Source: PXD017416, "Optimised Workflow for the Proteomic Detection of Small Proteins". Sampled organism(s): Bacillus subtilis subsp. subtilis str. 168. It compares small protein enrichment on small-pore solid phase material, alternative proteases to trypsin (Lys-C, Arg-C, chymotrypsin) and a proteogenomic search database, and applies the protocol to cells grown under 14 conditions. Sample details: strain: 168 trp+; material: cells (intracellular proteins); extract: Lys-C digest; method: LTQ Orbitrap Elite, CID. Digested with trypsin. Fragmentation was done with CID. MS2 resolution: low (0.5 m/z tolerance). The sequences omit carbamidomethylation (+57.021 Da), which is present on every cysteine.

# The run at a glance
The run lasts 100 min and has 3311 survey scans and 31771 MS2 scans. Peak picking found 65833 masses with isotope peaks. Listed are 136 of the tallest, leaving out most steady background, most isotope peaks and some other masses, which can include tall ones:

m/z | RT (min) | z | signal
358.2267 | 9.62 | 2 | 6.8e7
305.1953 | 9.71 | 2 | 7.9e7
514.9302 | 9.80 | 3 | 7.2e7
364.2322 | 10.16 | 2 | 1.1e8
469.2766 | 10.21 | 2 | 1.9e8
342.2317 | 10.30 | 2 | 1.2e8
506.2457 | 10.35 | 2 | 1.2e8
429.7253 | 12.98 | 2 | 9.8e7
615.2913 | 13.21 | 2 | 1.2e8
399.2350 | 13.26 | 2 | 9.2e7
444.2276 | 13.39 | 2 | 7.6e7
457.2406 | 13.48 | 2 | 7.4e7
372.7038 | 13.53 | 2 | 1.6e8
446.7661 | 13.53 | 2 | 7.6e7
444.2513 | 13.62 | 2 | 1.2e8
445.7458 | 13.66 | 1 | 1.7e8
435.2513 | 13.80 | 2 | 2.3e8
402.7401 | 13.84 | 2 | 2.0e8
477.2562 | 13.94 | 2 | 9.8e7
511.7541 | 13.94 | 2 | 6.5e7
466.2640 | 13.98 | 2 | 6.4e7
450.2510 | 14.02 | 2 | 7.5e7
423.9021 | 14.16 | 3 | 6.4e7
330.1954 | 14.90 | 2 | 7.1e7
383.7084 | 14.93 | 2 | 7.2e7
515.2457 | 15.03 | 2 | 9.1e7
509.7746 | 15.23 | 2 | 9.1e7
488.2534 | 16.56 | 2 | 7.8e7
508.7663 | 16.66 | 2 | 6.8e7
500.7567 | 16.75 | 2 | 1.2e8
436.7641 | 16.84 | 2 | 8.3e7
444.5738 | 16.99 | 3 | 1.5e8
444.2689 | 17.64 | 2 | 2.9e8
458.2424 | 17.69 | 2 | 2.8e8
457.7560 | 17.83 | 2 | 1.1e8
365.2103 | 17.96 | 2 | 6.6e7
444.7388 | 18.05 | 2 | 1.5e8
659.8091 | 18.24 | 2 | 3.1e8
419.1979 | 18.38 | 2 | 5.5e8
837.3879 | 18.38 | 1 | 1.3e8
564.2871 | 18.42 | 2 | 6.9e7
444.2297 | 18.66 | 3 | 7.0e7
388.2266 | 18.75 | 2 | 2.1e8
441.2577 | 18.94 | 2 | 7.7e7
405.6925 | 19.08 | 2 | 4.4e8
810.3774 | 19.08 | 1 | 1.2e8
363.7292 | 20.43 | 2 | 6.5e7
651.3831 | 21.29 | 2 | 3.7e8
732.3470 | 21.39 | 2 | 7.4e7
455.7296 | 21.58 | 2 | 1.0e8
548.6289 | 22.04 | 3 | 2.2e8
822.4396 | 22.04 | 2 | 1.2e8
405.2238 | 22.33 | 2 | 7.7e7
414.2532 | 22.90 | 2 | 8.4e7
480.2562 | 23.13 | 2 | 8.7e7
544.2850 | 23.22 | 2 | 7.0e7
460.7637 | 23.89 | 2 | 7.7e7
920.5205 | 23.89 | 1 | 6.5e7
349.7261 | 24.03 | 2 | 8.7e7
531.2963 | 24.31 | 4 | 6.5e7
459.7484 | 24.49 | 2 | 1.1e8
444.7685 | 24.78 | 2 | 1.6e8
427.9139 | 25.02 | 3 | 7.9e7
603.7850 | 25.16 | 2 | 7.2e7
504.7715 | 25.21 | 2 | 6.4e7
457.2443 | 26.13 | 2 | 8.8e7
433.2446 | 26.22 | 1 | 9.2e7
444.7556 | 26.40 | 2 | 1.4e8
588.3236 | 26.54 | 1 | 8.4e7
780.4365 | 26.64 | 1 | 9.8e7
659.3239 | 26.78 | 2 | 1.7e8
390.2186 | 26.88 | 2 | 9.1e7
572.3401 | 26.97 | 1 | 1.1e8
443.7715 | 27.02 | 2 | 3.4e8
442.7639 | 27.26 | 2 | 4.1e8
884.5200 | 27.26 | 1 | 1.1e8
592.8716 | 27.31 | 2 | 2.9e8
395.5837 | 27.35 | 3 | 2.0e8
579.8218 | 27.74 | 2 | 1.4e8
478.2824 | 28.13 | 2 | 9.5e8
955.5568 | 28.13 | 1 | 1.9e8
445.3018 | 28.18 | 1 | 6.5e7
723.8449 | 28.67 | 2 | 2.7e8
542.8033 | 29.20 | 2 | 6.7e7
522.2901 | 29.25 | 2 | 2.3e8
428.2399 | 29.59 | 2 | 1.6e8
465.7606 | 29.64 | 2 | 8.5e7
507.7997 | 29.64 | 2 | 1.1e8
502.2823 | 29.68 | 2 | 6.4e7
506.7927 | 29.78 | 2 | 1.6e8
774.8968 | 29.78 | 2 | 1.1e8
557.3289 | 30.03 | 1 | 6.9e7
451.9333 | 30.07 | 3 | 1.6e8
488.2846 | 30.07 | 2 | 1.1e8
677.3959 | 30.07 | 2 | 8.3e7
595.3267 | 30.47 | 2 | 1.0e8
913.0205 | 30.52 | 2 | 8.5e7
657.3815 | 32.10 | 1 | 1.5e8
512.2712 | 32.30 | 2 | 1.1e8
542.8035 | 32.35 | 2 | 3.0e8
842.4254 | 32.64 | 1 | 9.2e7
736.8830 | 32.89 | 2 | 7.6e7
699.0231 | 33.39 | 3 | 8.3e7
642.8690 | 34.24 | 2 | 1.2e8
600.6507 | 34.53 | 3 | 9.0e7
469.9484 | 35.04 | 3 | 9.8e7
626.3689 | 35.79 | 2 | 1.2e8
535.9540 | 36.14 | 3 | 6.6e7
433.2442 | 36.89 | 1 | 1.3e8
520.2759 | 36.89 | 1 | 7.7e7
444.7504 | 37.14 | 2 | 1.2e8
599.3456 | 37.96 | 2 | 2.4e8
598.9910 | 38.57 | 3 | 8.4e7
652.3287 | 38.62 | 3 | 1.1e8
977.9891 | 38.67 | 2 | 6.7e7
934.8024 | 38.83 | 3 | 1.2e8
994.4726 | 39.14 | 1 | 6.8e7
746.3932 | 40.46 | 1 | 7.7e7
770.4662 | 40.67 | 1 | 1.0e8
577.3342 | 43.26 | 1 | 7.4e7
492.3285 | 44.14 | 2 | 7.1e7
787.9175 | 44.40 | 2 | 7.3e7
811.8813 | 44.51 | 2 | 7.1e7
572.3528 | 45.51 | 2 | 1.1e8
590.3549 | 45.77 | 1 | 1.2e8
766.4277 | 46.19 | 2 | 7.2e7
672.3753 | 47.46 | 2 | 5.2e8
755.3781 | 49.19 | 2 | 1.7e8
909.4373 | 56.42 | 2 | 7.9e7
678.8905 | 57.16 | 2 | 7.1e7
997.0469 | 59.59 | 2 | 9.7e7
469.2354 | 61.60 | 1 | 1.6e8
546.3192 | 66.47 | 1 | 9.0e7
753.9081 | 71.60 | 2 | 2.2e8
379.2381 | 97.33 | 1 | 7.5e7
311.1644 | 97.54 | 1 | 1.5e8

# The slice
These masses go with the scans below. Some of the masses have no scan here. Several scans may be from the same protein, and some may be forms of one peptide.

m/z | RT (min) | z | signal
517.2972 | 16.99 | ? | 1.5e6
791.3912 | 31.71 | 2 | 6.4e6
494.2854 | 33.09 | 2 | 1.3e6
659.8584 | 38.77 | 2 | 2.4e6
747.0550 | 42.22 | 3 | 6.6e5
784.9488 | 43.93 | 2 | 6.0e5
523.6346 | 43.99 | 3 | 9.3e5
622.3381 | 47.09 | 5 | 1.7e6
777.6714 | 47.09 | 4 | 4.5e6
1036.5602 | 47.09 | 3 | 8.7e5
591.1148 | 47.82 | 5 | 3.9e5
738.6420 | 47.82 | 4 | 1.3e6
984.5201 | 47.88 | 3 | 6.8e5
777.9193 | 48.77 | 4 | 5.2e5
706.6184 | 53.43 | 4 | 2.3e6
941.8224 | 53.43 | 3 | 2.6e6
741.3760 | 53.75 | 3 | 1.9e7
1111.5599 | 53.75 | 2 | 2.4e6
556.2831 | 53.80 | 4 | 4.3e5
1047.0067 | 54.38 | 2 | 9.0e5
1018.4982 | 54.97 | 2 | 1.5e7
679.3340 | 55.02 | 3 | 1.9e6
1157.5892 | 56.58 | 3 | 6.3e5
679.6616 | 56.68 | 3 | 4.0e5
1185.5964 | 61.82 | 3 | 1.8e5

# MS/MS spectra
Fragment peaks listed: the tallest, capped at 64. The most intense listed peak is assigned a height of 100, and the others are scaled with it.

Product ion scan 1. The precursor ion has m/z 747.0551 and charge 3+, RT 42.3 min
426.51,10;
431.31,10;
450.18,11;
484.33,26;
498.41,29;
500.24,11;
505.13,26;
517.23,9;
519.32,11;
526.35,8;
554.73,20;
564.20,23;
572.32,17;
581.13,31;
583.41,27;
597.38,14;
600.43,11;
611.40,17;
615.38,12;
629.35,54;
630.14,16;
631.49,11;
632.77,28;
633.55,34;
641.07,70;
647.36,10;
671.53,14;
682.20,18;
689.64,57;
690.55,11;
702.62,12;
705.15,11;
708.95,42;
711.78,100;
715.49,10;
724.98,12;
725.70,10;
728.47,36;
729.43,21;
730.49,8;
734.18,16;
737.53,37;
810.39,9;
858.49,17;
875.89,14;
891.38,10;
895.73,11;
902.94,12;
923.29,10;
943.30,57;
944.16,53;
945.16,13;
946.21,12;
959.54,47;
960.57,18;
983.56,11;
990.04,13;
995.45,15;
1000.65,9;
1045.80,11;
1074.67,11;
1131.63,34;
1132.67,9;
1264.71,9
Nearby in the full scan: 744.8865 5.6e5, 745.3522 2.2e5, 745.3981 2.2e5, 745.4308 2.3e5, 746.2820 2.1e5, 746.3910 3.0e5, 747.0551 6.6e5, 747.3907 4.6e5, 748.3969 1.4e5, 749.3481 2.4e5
What it could be:
* DLRLISCHLGN[Deamidated]GASIAAVEGGK - 95%
Source protein: Acetate kinase (ackA, P37877)
Peak assignments: 498.41 (b4+ or b8++), 583.41 (b10++ or a5+), 611.40 (b5+), 631.49 (y7+), 641.07 (b11++), 705.15 (b13++), 708.95 (y21+++), 858.49 (b7+), 875.89 (b17++), 959.54 (y11+), 960.57 (y11+ iso1), 990.04 (b19++), 995.45 (b8+), 1074.67 (y12+), 1131.63 (y13+), 1132.67 (y13+ iso1)

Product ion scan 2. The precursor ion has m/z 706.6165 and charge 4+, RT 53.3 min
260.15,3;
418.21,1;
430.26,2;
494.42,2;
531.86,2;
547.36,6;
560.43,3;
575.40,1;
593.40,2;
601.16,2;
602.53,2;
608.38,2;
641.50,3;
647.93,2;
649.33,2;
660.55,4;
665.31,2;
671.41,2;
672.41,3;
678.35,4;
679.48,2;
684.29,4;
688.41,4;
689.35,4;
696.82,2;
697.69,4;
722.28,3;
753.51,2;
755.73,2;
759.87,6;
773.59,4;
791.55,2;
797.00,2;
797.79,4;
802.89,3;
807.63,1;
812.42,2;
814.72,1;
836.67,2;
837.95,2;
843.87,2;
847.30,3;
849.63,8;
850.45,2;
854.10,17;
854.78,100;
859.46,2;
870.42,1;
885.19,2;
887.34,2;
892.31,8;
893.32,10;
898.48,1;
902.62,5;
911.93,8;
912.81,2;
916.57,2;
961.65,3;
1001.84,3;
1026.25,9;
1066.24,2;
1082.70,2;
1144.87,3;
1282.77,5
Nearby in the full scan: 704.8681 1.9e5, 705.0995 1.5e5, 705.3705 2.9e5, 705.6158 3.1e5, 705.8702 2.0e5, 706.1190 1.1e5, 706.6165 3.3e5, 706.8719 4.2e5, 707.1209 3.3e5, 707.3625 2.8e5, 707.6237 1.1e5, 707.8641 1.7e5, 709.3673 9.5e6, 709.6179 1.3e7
What it could be:
* DPIHRQAPSFDQLSTEVEILETGIK - 98%
Source protein: ATP synthase subunit beta (atpD, P37809)
Peak assignments: 260.15 (y2+), 547.36 (y5+), 660.55 (y6+), 773.59 (y7+), 797.00 (b14++), 837.95 (y15++), 849.63 (b23-H2O+++), 893.32 (b24+++), 902.62 (y8+), 961.65 (b17++), 1001.84 (y9+), 1026.25 (b18++), 1282.77 (b23++)

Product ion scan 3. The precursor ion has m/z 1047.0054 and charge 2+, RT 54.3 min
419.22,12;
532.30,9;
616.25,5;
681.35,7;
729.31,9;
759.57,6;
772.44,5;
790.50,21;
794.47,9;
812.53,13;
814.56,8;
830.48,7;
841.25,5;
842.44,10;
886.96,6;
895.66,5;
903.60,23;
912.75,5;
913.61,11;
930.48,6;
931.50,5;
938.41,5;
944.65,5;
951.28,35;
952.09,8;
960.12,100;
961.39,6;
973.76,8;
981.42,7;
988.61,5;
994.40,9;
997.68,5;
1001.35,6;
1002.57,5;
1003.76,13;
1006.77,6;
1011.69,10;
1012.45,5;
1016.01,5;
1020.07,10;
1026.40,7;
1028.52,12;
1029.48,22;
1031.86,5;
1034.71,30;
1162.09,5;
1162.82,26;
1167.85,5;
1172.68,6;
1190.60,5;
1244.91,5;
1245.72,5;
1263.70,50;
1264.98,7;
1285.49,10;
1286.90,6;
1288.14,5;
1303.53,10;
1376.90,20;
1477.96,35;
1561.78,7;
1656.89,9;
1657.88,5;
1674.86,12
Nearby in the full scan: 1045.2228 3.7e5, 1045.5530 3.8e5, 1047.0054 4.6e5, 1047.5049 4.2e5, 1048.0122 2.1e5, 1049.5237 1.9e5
What it could be: unknown

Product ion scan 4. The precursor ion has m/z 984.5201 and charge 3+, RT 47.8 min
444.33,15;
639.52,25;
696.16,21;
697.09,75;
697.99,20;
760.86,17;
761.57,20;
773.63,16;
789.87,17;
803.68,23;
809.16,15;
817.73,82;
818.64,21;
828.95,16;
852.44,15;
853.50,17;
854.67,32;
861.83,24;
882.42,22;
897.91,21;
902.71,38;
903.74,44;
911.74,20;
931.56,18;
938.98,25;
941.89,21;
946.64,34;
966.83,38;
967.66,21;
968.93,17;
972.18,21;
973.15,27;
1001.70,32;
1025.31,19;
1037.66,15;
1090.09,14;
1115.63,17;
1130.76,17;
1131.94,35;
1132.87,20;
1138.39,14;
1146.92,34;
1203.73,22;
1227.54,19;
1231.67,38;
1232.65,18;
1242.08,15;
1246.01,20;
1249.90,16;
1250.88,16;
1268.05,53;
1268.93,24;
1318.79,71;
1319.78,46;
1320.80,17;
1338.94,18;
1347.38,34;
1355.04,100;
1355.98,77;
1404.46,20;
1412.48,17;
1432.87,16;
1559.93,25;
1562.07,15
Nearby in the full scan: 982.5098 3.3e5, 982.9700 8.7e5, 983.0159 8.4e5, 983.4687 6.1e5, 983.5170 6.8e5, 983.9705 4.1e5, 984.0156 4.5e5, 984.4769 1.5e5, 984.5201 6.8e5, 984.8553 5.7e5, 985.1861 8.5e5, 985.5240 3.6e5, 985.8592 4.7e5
Relative to scan 2, the neutral mass is about 128.10 Da heavier. Recurring here: scan 2's y7+ and y9+. Moved by the same mass, divided by the ion's charge: scan 2's b18++ to 1090.09 (b19++ here).
What it could be:
* KDPIHRQAPSFDQLSTEVEILETGIK - 99%
Source protein: ATP synthase subunit beta (atpD, P37809)
Peak assignments: 639.52 (b11++), 697.09 (b12++), 760.86 (b13++), 773.63 (y7+), 817.73 (b14++), 902.71 (y8+ or b16-H2O++), 903.74 (y24+++), 911.74 (y16++ or b16++), 946.64 (b8+), 1001.70 (y9+), 1090.09 (b19++), 1130.76 (y10+), 1146.92 (b20++), 1231.67 (y11+), 1232.65 (y11+ iso1), 1249.90 (y22++), 1268.05 (b22++), 1318.79 (y12+), 1319.78 (y12+ iso1), 1355.04 (y24++), 1412.48 (y25++), 1559.93 (y14+)

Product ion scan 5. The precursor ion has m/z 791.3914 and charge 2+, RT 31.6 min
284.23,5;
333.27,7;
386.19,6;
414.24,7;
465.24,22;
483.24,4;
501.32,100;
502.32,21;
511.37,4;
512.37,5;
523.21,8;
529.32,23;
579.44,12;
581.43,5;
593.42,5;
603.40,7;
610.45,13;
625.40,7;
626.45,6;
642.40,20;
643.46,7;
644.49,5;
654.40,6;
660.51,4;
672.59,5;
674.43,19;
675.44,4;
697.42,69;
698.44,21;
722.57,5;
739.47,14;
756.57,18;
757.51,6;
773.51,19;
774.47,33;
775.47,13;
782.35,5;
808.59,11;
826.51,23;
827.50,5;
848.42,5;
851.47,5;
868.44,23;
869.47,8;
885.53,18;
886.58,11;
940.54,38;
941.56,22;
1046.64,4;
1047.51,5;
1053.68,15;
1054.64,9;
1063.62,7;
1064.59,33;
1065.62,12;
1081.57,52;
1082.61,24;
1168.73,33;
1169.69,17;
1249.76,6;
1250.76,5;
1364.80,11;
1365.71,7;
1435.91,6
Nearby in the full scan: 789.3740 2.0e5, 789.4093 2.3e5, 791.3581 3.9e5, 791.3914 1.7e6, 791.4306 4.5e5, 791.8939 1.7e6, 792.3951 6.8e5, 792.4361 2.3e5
What it could be:
* GENIDLNEPVPADAK - 99%
Source protein: ATP synthase subunit beta (atpD, P37809)
Peak assignments: 284.23 (b3-NH3+), 333.27 (y3+), 414.24 (b4+), 483.24 (y5-H2O+), 501.32 (y5+), 502.32 (y5+ iso1), 511.37 (b5-H2O+), 512.37 (b5-NH3+), 529.32 (b5+), 625.40 (b6-NH3+), 642.40 (b6+), 643.46 (b6+ iso1), 697.42 (y7+), 739.47 (b7-NH3+), 756.57 (b7+), 757.51 (b7+ iso1), 808.59 (y8-H2O+), 826.51 (y8+), 827.50 (y8+ iso1), 868.44 (b8-NH3+), 869.47 (b8-NH3+ iso1), 885.53 (b8+), 886.58 (b8+ iso1), 940.54 (y9+), 941.56 (y9+ iso1), 1053.68 (y10+), 1054.64 (y10+ iso1), 1063.62 (b10-H2O+), 1064.59 (b10-NH3+), 1065.62 (b10-NH3+ iso1), 1081.57 (b10+), 1082.61 (b10+ iso1), 1168.73 (y11+), 1169.69 (y11+ iso1), 1249.76 (b12+), 1250.76 (b12+ iso1), 1364.80 (b13+), 1365.71 (b13+ iso1)

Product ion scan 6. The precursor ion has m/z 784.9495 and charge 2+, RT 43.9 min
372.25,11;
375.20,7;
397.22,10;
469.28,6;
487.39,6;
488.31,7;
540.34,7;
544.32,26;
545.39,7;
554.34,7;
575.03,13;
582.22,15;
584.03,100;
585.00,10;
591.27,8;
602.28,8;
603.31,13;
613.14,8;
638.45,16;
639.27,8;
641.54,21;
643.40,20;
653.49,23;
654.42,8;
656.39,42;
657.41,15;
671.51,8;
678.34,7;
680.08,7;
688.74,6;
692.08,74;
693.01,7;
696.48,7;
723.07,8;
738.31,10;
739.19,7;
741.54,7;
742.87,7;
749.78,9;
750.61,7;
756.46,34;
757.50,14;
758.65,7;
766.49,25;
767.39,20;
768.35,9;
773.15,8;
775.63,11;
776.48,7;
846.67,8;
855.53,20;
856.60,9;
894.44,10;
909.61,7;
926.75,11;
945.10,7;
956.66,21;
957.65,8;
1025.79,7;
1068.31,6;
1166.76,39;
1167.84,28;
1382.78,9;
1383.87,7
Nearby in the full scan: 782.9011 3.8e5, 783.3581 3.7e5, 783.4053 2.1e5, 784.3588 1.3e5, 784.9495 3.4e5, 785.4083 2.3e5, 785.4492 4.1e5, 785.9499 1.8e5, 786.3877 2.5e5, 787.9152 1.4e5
What it could be:
* SVTDPLTVLVGDKPK - 99%
Source protein: Flagellar motor switch protein FliM (fliM, P23453)
Peak assignments: 372.25 (y3+), 375.20 (a4+), 469.28 (y4-H2O+), 487.39 (y4+), 544.32 (y5+), 545.39 (y5+ iso1), 575.03 (y11-H2O++), 584.03 (y11++), 641.54 (y12++), 643.40 (y6+), 692.08 (y13++), 696.48 (b7-H2O+), 741.54 (y14++), 756.46 (y7+), 757.50 (y7+ iso1), 855.53 (y8+), 856.60 (y8+ iso1), 956.66 (y9+), 957.65 (y9+ iso1), 1166.76 (y11+), 1167.84 (y11+ iso1), 1382.78 (y13+), 1383.87 (y13+ iso1)

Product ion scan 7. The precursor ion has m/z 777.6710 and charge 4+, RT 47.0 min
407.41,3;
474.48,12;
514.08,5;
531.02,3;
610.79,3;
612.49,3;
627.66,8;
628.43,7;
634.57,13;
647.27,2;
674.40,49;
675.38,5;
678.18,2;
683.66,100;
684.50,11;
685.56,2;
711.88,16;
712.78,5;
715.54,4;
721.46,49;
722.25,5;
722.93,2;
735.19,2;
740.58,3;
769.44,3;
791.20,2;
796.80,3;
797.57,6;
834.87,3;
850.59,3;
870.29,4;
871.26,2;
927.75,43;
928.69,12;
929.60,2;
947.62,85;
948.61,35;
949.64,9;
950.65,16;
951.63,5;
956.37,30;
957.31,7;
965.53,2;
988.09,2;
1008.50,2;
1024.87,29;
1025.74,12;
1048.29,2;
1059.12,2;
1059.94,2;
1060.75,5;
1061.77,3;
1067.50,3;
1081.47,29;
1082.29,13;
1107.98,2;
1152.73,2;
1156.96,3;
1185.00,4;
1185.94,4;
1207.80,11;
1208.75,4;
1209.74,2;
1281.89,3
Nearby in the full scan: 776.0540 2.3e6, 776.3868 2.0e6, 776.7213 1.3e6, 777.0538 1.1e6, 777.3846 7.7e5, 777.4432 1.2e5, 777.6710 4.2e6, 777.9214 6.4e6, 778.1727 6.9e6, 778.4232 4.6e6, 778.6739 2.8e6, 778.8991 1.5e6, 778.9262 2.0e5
What it could be:
* GRVSQVLGPVVDVRFEDGHLPEIYNAIK - 99%
Source protein: ATP synthase subunit beta (atpD, P37809)
Peak assignments: 474.48 (y8++), 634.57 (y16+++), 683.66 (b19+++), 721.46 (y6+), 740.58 (b7+), 797.57 (b8+), 850.59 (y7+), 870.29 (b16++), 927.75 (b17++), 947.62 (y8+), 948.61 (y8+ iso1), 950.65 (b26+++), 956.37 (b18++), 1024.87 (b19++), 1060.75 (y9+), 1061.77 (y9+ iso1), 1081.47 (b20++), 1207.80 (b12+), 1208.75 (b12+ iso1)

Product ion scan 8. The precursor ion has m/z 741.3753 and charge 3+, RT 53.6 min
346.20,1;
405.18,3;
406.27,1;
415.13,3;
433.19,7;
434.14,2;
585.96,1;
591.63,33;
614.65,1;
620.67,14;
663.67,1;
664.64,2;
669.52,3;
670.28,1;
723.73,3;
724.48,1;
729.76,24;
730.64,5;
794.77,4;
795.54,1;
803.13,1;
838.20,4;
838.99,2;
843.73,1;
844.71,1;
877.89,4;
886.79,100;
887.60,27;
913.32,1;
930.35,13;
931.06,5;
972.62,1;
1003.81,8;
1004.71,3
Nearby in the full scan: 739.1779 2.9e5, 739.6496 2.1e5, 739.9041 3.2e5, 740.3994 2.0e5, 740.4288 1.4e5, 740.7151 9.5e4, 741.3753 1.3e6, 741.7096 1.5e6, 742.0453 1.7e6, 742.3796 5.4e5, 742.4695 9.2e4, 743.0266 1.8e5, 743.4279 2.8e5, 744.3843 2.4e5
What it could be:
* ESFSPSEMQAIAQELASLRK - 90%
Source protein: UPF0435 protein YfkK (yfkK, O35019)
Peak assignments: 433.19 (b4-H2O+), 434.14 (b4-H2O+ iso1), 591.63 (y16+++), 620.67 (y17+++), 729.76 (y13++), 794.77 (y14++), 838.20 (y15++), 886.79 (y16++), 930.35 (y17++), 1003.81 (y18++)

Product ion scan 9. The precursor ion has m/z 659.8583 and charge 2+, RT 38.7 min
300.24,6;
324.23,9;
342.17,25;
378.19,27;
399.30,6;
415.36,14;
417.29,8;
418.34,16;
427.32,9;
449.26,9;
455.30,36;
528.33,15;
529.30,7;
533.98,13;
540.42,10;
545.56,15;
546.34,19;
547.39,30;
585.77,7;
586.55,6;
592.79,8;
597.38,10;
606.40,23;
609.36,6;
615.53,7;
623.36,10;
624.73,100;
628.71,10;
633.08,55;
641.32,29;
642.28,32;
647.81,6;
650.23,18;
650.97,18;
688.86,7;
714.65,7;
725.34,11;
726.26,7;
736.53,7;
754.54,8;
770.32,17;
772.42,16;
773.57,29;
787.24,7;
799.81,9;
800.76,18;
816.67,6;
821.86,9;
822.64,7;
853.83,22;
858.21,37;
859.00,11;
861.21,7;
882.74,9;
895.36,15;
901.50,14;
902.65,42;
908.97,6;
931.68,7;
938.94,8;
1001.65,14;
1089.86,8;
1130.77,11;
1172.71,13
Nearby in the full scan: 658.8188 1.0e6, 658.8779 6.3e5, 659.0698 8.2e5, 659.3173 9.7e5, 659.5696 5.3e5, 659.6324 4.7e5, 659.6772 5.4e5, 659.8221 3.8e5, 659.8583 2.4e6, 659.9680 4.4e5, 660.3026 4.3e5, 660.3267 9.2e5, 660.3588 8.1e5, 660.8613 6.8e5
Against scan 2, the neutral mass is about 1504.73 Da lighter. Recurring here: that scan's y5+, y7+, y8+ and y9+.
What it could be:
* STEVEILETGIK - 99%
Source protein: ATP synthase subunit beta (atpD, P37809)
Peak assignments: 399.30 (b4-H2O+), 417.29 (b4+), 418.34 (y4+), 528.33 (b5-H2O+), 546.34 (b5+), 547.39 (y5+), 641.32 (b6-H2O+), 650.97 (precursor-H2O++), 754.54 (b7-H2O+), 772.42 (b7+), 773.57 (y7+), 901.50 (b8+), 902.65 (y8+), 1001.65 (y9+), 1130.77 (y10+), 1172.71 (b11+)

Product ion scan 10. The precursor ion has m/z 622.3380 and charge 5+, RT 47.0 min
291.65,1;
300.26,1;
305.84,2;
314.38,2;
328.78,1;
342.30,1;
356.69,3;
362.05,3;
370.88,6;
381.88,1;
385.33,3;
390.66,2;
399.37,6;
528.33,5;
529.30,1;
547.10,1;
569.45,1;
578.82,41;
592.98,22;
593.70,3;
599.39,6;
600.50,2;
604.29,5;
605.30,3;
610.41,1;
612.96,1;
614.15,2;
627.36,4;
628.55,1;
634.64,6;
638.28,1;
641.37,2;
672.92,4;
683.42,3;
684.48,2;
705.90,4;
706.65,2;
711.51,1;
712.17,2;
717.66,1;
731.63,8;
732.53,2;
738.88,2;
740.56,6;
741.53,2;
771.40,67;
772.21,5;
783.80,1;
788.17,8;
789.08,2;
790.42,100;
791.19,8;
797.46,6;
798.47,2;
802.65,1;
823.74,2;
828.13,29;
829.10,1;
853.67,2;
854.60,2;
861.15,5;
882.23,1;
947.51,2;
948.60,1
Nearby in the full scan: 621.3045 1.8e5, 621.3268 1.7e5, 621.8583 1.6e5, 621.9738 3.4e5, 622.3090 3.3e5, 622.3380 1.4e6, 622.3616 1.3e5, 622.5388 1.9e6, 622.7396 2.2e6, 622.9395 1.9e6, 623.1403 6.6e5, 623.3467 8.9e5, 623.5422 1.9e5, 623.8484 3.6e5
What it could be:
* GRVSQVLGPVVDVRFEDGHLPEIYNAIK - 90%
Source protein: ATP synthase subunit beta (atpD, P37809)
Peak assignments: 370.88 (b7++), 399.37 (b8++), 528.33 (b5+), 529.30 (b5+ iso1), 627.36 (b6+), 628.55 (b6+ iso1), 731.63 (b14++), 740.56 (b7+), 741.53 (b7+ iso1), 771.40 (y20+++), 790.42 (y21+++), 797.46 (b8+), 798.47 (b8+ iso1), 828.13 (y22+++)

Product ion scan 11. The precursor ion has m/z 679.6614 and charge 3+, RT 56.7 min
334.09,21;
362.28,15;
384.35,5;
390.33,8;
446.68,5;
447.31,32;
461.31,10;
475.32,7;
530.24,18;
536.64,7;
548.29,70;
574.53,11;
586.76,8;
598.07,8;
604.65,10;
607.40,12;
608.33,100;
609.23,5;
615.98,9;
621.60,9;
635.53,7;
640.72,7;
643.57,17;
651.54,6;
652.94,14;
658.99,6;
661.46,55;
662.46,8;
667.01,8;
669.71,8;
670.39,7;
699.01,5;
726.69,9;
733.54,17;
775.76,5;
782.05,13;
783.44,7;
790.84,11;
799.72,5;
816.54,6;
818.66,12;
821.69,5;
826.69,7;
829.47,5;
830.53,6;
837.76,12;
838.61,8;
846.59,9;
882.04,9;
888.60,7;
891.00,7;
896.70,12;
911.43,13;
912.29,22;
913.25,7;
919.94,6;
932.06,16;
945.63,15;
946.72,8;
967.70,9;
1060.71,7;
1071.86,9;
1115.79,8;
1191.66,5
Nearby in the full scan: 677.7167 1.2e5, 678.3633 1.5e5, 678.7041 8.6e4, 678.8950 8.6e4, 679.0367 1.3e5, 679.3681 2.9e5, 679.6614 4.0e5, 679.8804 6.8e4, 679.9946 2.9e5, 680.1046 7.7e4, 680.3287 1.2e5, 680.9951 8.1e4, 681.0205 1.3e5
What it could be:
* SSPNTETLTQ[Deamidated]MIEEISQK - 85%
* anything else - 15%
Source protein: UPF0435 protein YfkK (yfkK, O35019)
Peak assignments: 362.28 (y3+), 475.32 (y4+), 604.65 (y10++ or y5+), 652.94 (b12++), 733.54 (y6+), 782.05 (b14++), 826.69 (y14++), 830.53 (b8+), 846.59 (y7+), 882.04 (b16++), 932.06 (y16++), 1060.71 (b10+), 1191.66 (b11+)

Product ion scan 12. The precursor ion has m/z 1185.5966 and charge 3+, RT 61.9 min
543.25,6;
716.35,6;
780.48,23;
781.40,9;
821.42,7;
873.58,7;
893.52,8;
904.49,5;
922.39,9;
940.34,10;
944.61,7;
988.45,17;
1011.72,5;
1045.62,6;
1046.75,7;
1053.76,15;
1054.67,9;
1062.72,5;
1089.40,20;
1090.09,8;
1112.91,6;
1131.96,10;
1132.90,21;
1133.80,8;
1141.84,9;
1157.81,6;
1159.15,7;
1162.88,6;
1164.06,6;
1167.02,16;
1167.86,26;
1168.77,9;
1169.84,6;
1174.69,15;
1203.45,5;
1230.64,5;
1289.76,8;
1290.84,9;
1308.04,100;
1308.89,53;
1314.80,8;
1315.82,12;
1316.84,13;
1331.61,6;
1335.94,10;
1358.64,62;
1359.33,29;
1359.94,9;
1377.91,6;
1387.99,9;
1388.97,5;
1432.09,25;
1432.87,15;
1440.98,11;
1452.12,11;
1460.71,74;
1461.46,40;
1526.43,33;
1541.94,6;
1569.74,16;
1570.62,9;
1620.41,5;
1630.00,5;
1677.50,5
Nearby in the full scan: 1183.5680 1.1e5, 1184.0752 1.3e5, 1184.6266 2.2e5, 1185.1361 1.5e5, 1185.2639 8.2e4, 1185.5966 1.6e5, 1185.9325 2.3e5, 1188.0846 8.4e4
What it could be:
* SIDTSMGFTPLAGVAMGTRSGN[Deamidated]IDPALIPYIMEK - 85%
* anything else - 15%
Source protein: Acetate kinase (ackA, P37877)
Peak assignments: 780.48 (y6+), 781.40 (y6+ iso1), 821.42 (b8-H2O+), 893.52 (y7+), 922.39 (b9-H2O+), 940.34 (b9+), 988.45 (y18++ or y8-H2O+), 1089.40 (y20++), 1167.86 (y22++), 1174.69 (y10+), 1230.64 (b25-H2O++), 1289.76 (y11+), 1308.04 (y25++), 1331.61 (b27++), 1358.64 (y26++), 1377.91 (b14+), 1432.09 (y27++), 1460.71 (y28++), 1526.43 (y29++), 1569.74 (y30++), 1620.41 (y31++)

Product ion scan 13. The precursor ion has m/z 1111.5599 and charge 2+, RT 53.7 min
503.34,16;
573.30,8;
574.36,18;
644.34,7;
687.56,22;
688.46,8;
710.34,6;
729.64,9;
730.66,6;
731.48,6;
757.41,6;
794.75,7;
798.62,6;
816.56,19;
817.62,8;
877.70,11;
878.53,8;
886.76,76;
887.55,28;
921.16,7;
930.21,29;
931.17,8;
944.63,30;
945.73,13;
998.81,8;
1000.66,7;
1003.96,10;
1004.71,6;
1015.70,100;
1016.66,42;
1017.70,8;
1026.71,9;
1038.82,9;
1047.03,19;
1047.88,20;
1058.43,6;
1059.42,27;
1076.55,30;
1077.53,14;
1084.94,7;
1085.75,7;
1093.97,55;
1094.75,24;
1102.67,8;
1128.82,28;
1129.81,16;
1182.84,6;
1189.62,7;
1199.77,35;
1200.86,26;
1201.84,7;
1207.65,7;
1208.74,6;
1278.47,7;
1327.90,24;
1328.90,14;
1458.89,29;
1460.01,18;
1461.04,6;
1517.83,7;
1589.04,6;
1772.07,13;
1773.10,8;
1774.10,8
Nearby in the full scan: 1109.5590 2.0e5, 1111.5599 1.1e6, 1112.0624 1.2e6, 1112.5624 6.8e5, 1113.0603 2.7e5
The same neutral mass as scan 8, at another charge and at about the same time. The peaks in common include that scan's y14++, y16++ and y17++.
What it could be:
* ESFSPSEMQAIAQELASLRK - 99%
Source protein: UPF0435 protein YfkK (yfkK, O35019)
Peak assignments: 503.34 (y4+), 574.36 (y5+), 687.56 (y6+), 688.46 (y6+ iso1), 794.75 (y14++), 798.62 (y7-H2O+), 816.56 (y7+), 817.62 (y7+ iso1), 877.70 (y16-H2O++), 886.76 (y16++), 921.16 (y17-H2O++), 930.21 (y17++), 944.63 (y8+), 945.73 (y8+ iso1), 1015.70 (y9+), 1016.66 (y9+ iso1), 1047.03 (y19++), 1076.55 (b10-H2O+), 1102.67 (precursor-H2O++), 1128.82 (y10+), 1129.81 (y10+ iso1), 1182.84 (y11-NH3+), 1189.62 (b11-H2O+), 1199.77 (y11+), 1200.86 (y11+ iso1), 1207.65 (b11+), 1208.74 (b11+ iso1), 1327.90 (y12+), 1328.90 (y12+ iso1), 1458.89 (y13+), 1460.01 (y13+ iso1), 1517.83 (b14-H2O+), 1772.07 (y16+), 1773.10 (y16+ iso1)

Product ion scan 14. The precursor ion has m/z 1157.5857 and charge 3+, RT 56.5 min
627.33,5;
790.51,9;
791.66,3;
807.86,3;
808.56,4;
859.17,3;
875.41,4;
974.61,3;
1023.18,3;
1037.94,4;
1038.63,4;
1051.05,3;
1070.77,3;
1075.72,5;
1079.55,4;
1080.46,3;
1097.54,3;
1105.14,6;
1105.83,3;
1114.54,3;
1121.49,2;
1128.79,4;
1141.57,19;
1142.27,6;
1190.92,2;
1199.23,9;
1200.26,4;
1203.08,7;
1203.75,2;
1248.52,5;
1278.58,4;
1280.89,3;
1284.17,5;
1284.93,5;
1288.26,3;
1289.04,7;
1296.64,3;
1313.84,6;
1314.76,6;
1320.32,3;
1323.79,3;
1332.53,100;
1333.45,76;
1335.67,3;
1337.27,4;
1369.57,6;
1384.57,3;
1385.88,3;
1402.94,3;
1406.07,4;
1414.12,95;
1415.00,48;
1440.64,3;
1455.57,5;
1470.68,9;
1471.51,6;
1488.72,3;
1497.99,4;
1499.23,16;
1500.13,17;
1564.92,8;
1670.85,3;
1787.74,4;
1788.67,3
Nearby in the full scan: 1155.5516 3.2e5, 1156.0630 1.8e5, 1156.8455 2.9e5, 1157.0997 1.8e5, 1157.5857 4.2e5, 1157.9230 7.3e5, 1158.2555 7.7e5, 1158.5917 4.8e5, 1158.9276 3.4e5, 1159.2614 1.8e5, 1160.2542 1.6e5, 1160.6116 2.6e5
What it could be:
* LTEMGIYPAVDPLASTSRALAPEIVGEEHYAVA - 90%
Source protein: ATP synthase subunit beta (atpD, P37809)
Peak assignments: 790.51 (b7-H2O+), 791.66 (b7-H2O+ iso1), 808.56 (b7+), 875.41 (y8+), 974.61 (y9+), 1075.72 (b10+), 1141.57 (y22++), 1248.52 (y24++), 1313.84 (y12+), 1332.53 (y26++), 1414.12 (y27++), 1470.68 (y28++), 1497.99 (y14+), 1499.23 (y29++)

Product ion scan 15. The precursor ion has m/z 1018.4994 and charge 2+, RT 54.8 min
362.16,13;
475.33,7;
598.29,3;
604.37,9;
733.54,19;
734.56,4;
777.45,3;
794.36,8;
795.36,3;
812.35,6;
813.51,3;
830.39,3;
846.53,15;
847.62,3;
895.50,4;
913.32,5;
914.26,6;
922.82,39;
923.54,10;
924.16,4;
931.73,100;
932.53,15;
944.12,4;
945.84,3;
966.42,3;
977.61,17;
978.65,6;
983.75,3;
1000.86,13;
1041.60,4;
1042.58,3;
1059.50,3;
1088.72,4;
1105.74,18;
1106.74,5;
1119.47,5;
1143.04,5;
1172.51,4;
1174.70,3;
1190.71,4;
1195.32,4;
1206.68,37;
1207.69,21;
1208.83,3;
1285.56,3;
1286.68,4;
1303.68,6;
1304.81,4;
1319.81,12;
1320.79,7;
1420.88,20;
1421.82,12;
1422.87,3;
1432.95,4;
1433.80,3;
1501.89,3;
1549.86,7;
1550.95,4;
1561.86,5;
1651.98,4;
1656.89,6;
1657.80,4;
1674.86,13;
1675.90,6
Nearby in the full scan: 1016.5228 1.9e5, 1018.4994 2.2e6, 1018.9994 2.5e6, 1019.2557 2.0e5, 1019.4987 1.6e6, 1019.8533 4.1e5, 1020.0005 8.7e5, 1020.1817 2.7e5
Against scan 11, the neutral mass is about 0.98 Da lighter. Shared peaks include scan 11's b8+, y3+, y4+, y6+, y7+ and y16++.
What it could be:
* SSPNTETLTQMIEEISQK - 99%
Source protein: UPF0435 protein YfkK (yfkK, O35019)
Peak assignments: 362.16 (y3+), 475.33 (y4+), 598.29 (b6-H2O+), 604.37 (y5+), 733.54 (y6+), 734.56 (y6+ iso1), 812.35 (b8-H2O+), 830.39 (b8+), 846.53 (y7+), 847.62 (y7+ iso1), 922.82 (y16-H2O++), 931.73 (y16++), 977.61 (y8+), 978.65 (y8+ iso1), 1041.60 (b10-H2O+), 1059.50 (b10+), 1105.74 (y9+), 1106.74 (y9+ iso1), 1172.51 (b11-H2O+), 1190.71 (b11+), 1206.68 (y10+), 1207.69 (y10+ iso1), 1286.68 (b12-NH3+), 1303.68 (b12+), 1304.81 (b12+ iso1), 1319.81 (y11+), 1320.79 (y11+ iso1), 1420.88 (y12+), 1421.82 (y12+ iso1), 1549.86 (y13+), 1550.95 (y13+ iso1), 1561.86 (b14+), 1656.89 (b15-H2O+), 1674.86 (b15+), 1675.90 (b15+ iso1)

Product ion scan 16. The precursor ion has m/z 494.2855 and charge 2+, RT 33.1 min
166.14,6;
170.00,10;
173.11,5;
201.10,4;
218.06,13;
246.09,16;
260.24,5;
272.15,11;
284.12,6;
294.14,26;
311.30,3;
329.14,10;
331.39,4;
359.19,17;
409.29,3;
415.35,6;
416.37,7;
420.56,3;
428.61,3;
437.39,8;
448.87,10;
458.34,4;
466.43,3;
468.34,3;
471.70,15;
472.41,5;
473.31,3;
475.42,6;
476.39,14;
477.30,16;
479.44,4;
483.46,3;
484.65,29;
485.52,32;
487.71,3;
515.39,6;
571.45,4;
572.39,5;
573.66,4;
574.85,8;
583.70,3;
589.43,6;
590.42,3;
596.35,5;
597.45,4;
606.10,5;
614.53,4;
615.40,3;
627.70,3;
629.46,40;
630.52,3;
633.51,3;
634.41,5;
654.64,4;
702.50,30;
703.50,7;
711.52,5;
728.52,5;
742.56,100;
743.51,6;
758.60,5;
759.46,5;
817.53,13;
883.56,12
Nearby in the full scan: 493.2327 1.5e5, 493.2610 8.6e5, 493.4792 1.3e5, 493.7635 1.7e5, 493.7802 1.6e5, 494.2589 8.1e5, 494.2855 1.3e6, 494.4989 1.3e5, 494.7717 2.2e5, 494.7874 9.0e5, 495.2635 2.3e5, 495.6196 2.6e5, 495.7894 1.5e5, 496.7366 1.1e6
What it could be:
* NMLNVGVIK - 99%
Source protein: UPF0435 protein YfkK (yfkK, O35019)
Peak assignments: 218.06 (a2+), 246.09 (b2+), 260.24 (y2+), 359.19 (b3+), 416.37 (y4+), 437.39 (y8++), 473.31 (b4+), 485.52 (precursor-H2O++), 515.39 (y5+), 572.39 (b5+), 629.46 (y6+), 630.52 (y6+ iso1), 728.52 (b7+), 742.56 (y7+), 743.51 (y7+ iso1)

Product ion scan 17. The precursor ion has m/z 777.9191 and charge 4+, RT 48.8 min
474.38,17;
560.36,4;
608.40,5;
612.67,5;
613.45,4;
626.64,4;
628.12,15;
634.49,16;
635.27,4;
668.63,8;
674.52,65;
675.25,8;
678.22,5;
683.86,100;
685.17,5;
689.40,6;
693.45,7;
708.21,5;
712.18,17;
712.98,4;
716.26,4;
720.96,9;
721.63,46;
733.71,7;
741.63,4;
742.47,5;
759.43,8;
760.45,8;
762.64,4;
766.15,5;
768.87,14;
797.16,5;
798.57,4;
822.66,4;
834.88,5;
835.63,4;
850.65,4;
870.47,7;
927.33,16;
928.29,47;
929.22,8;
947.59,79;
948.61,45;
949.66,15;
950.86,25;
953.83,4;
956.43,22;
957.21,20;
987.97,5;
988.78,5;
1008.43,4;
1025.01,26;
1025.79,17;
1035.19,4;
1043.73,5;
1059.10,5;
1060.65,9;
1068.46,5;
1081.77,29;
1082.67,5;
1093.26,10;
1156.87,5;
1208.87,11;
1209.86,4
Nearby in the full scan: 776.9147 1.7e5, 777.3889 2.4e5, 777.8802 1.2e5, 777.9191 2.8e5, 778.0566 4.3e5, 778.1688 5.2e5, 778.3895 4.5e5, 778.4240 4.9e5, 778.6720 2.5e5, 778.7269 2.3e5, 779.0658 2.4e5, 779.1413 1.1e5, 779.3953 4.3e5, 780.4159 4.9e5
Compared with scan 7, this peptide measures about 0.99 Da heavier. Shared peaks include that scan's b19++, b19+++, b20++, y7+, y8+, y8++, y9+ and y16+++.
What it could be:
* GRVSQ[Deamidated]VLGPVVDVRFEDGHLPEIYNAIK - 85%
* anything else - 15%
Source protein: ATP synthase subunit beta (atpD, P37809)
Peak assignments: 474.38 (y8++), 608.40 (y5+), 634.49 (y16+++), 683.86 (b19+++), 721.63 (y6+ or b20+++), 798.57 (b8+), 850.65 (y7+), 870.47 (b16++), 928.29 (b17++), 947.59 (y8+), 948.61 (y8+ iso1), 950.86 (b26+++ or y16++), 956.43 (b18++), 1025.01 (b19++), 1060.65 (y9+), 1081.77 (b20++), 1208.87 (b12+), 1209.86 (b12+ iso1)

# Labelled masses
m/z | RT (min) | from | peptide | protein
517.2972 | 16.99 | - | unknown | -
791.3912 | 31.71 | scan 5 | GENIDLNEPVPADAK | atpD
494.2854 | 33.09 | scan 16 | NMLNVGVIK | yfkK
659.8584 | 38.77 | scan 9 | STEVEILETGIK | atpD
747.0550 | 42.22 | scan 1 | DLRLISCHLGN[Deamidated]GASIAAVEGGK | ackA
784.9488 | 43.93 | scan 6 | SVTDPLTVLVGDKPK | fliM
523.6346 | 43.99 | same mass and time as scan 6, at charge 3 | SVTDPLTVLVGDKPK | fliM
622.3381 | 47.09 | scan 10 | GRVSQVLGPVVDVRFEDGHLPEIYNAIK | atpD
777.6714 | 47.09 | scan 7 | GRVSQVLGPVVDVRFEDGHLPEIYNAIK | atpD
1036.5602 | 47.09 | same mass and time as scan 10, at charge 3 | GRVSQVLGPVVDVRFEDGHLPEIYNAIK | atpD
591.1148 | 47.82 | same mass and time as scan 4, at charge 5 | KDPIHRQAPSFDQLSTEVEILETGIK | atpD
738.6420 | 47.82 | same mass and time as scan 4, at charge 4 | KDPIHRQAPSFDQLSTEVEILETGIK | atpD
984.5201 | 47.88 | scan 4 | KDPIHRQAPSFDQLSTEVEILETGIK | atpD
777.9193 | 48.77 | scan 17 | GRVSQ[Deamidated]VLGPVVDVRFEDGHLPEIYNAIK | atpD
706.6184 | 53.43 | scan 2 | DPIHRQAPSFDQLSTEVEILETGIK | atpD
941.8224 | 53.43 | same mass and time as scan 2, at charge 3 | DPIHRQAPSFDQLSTEVEILETGIK | atpD
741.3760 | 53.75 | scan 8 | ESFSPSEMQAIAQELASLRK | yfkK
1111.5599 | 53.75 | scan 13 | ESFSPSEMQAIAQELASLRK | yfkK
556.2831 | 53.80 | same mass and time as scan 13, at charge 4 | ESFSPSEMQAIAQELASLRK | yfkK
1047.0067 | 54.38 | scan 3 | unknown | -
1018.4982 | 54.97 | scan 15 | SSPNTETLTQMIEEISQK | yfkK
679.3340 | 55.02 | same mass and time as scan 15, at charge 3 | SSPNTETLTQMIEEISQK | yfkK
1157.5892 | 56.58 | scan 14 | LTEMGIYPAVDPLASTSRALAPEIVGEEHYAVA | atpD
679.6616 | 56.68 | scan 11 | SSPNTETLTQ[Deamidated]MIEEISQK | yfkK
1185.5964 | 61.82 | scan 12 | SIDTSMGFTPLAGVAMGTRSGN[Deamidated]IDPALIPYIMEK | ackA

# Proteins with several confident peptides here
- Scans 1 and 12: 2 peptides of Acetate kinase (ackA, P37877). These scans cover residues 199-254 of its 395 residues.
- Scans 2, 4, 5, 7, 9, 10, 14 and 17: 6 peptides of ATP synthase subunit beta (atpD, P37809). These scans cover residues 4-31, 100-140 and 335-367 of its 473 residues.
- Scans 8, 11, 13, 15 and 16: 3 peptides of UPF0435 protein YfkK (yfkK, O35019). These scans cover residues 2-19, 21-29 and 52-71 of its 71 residues.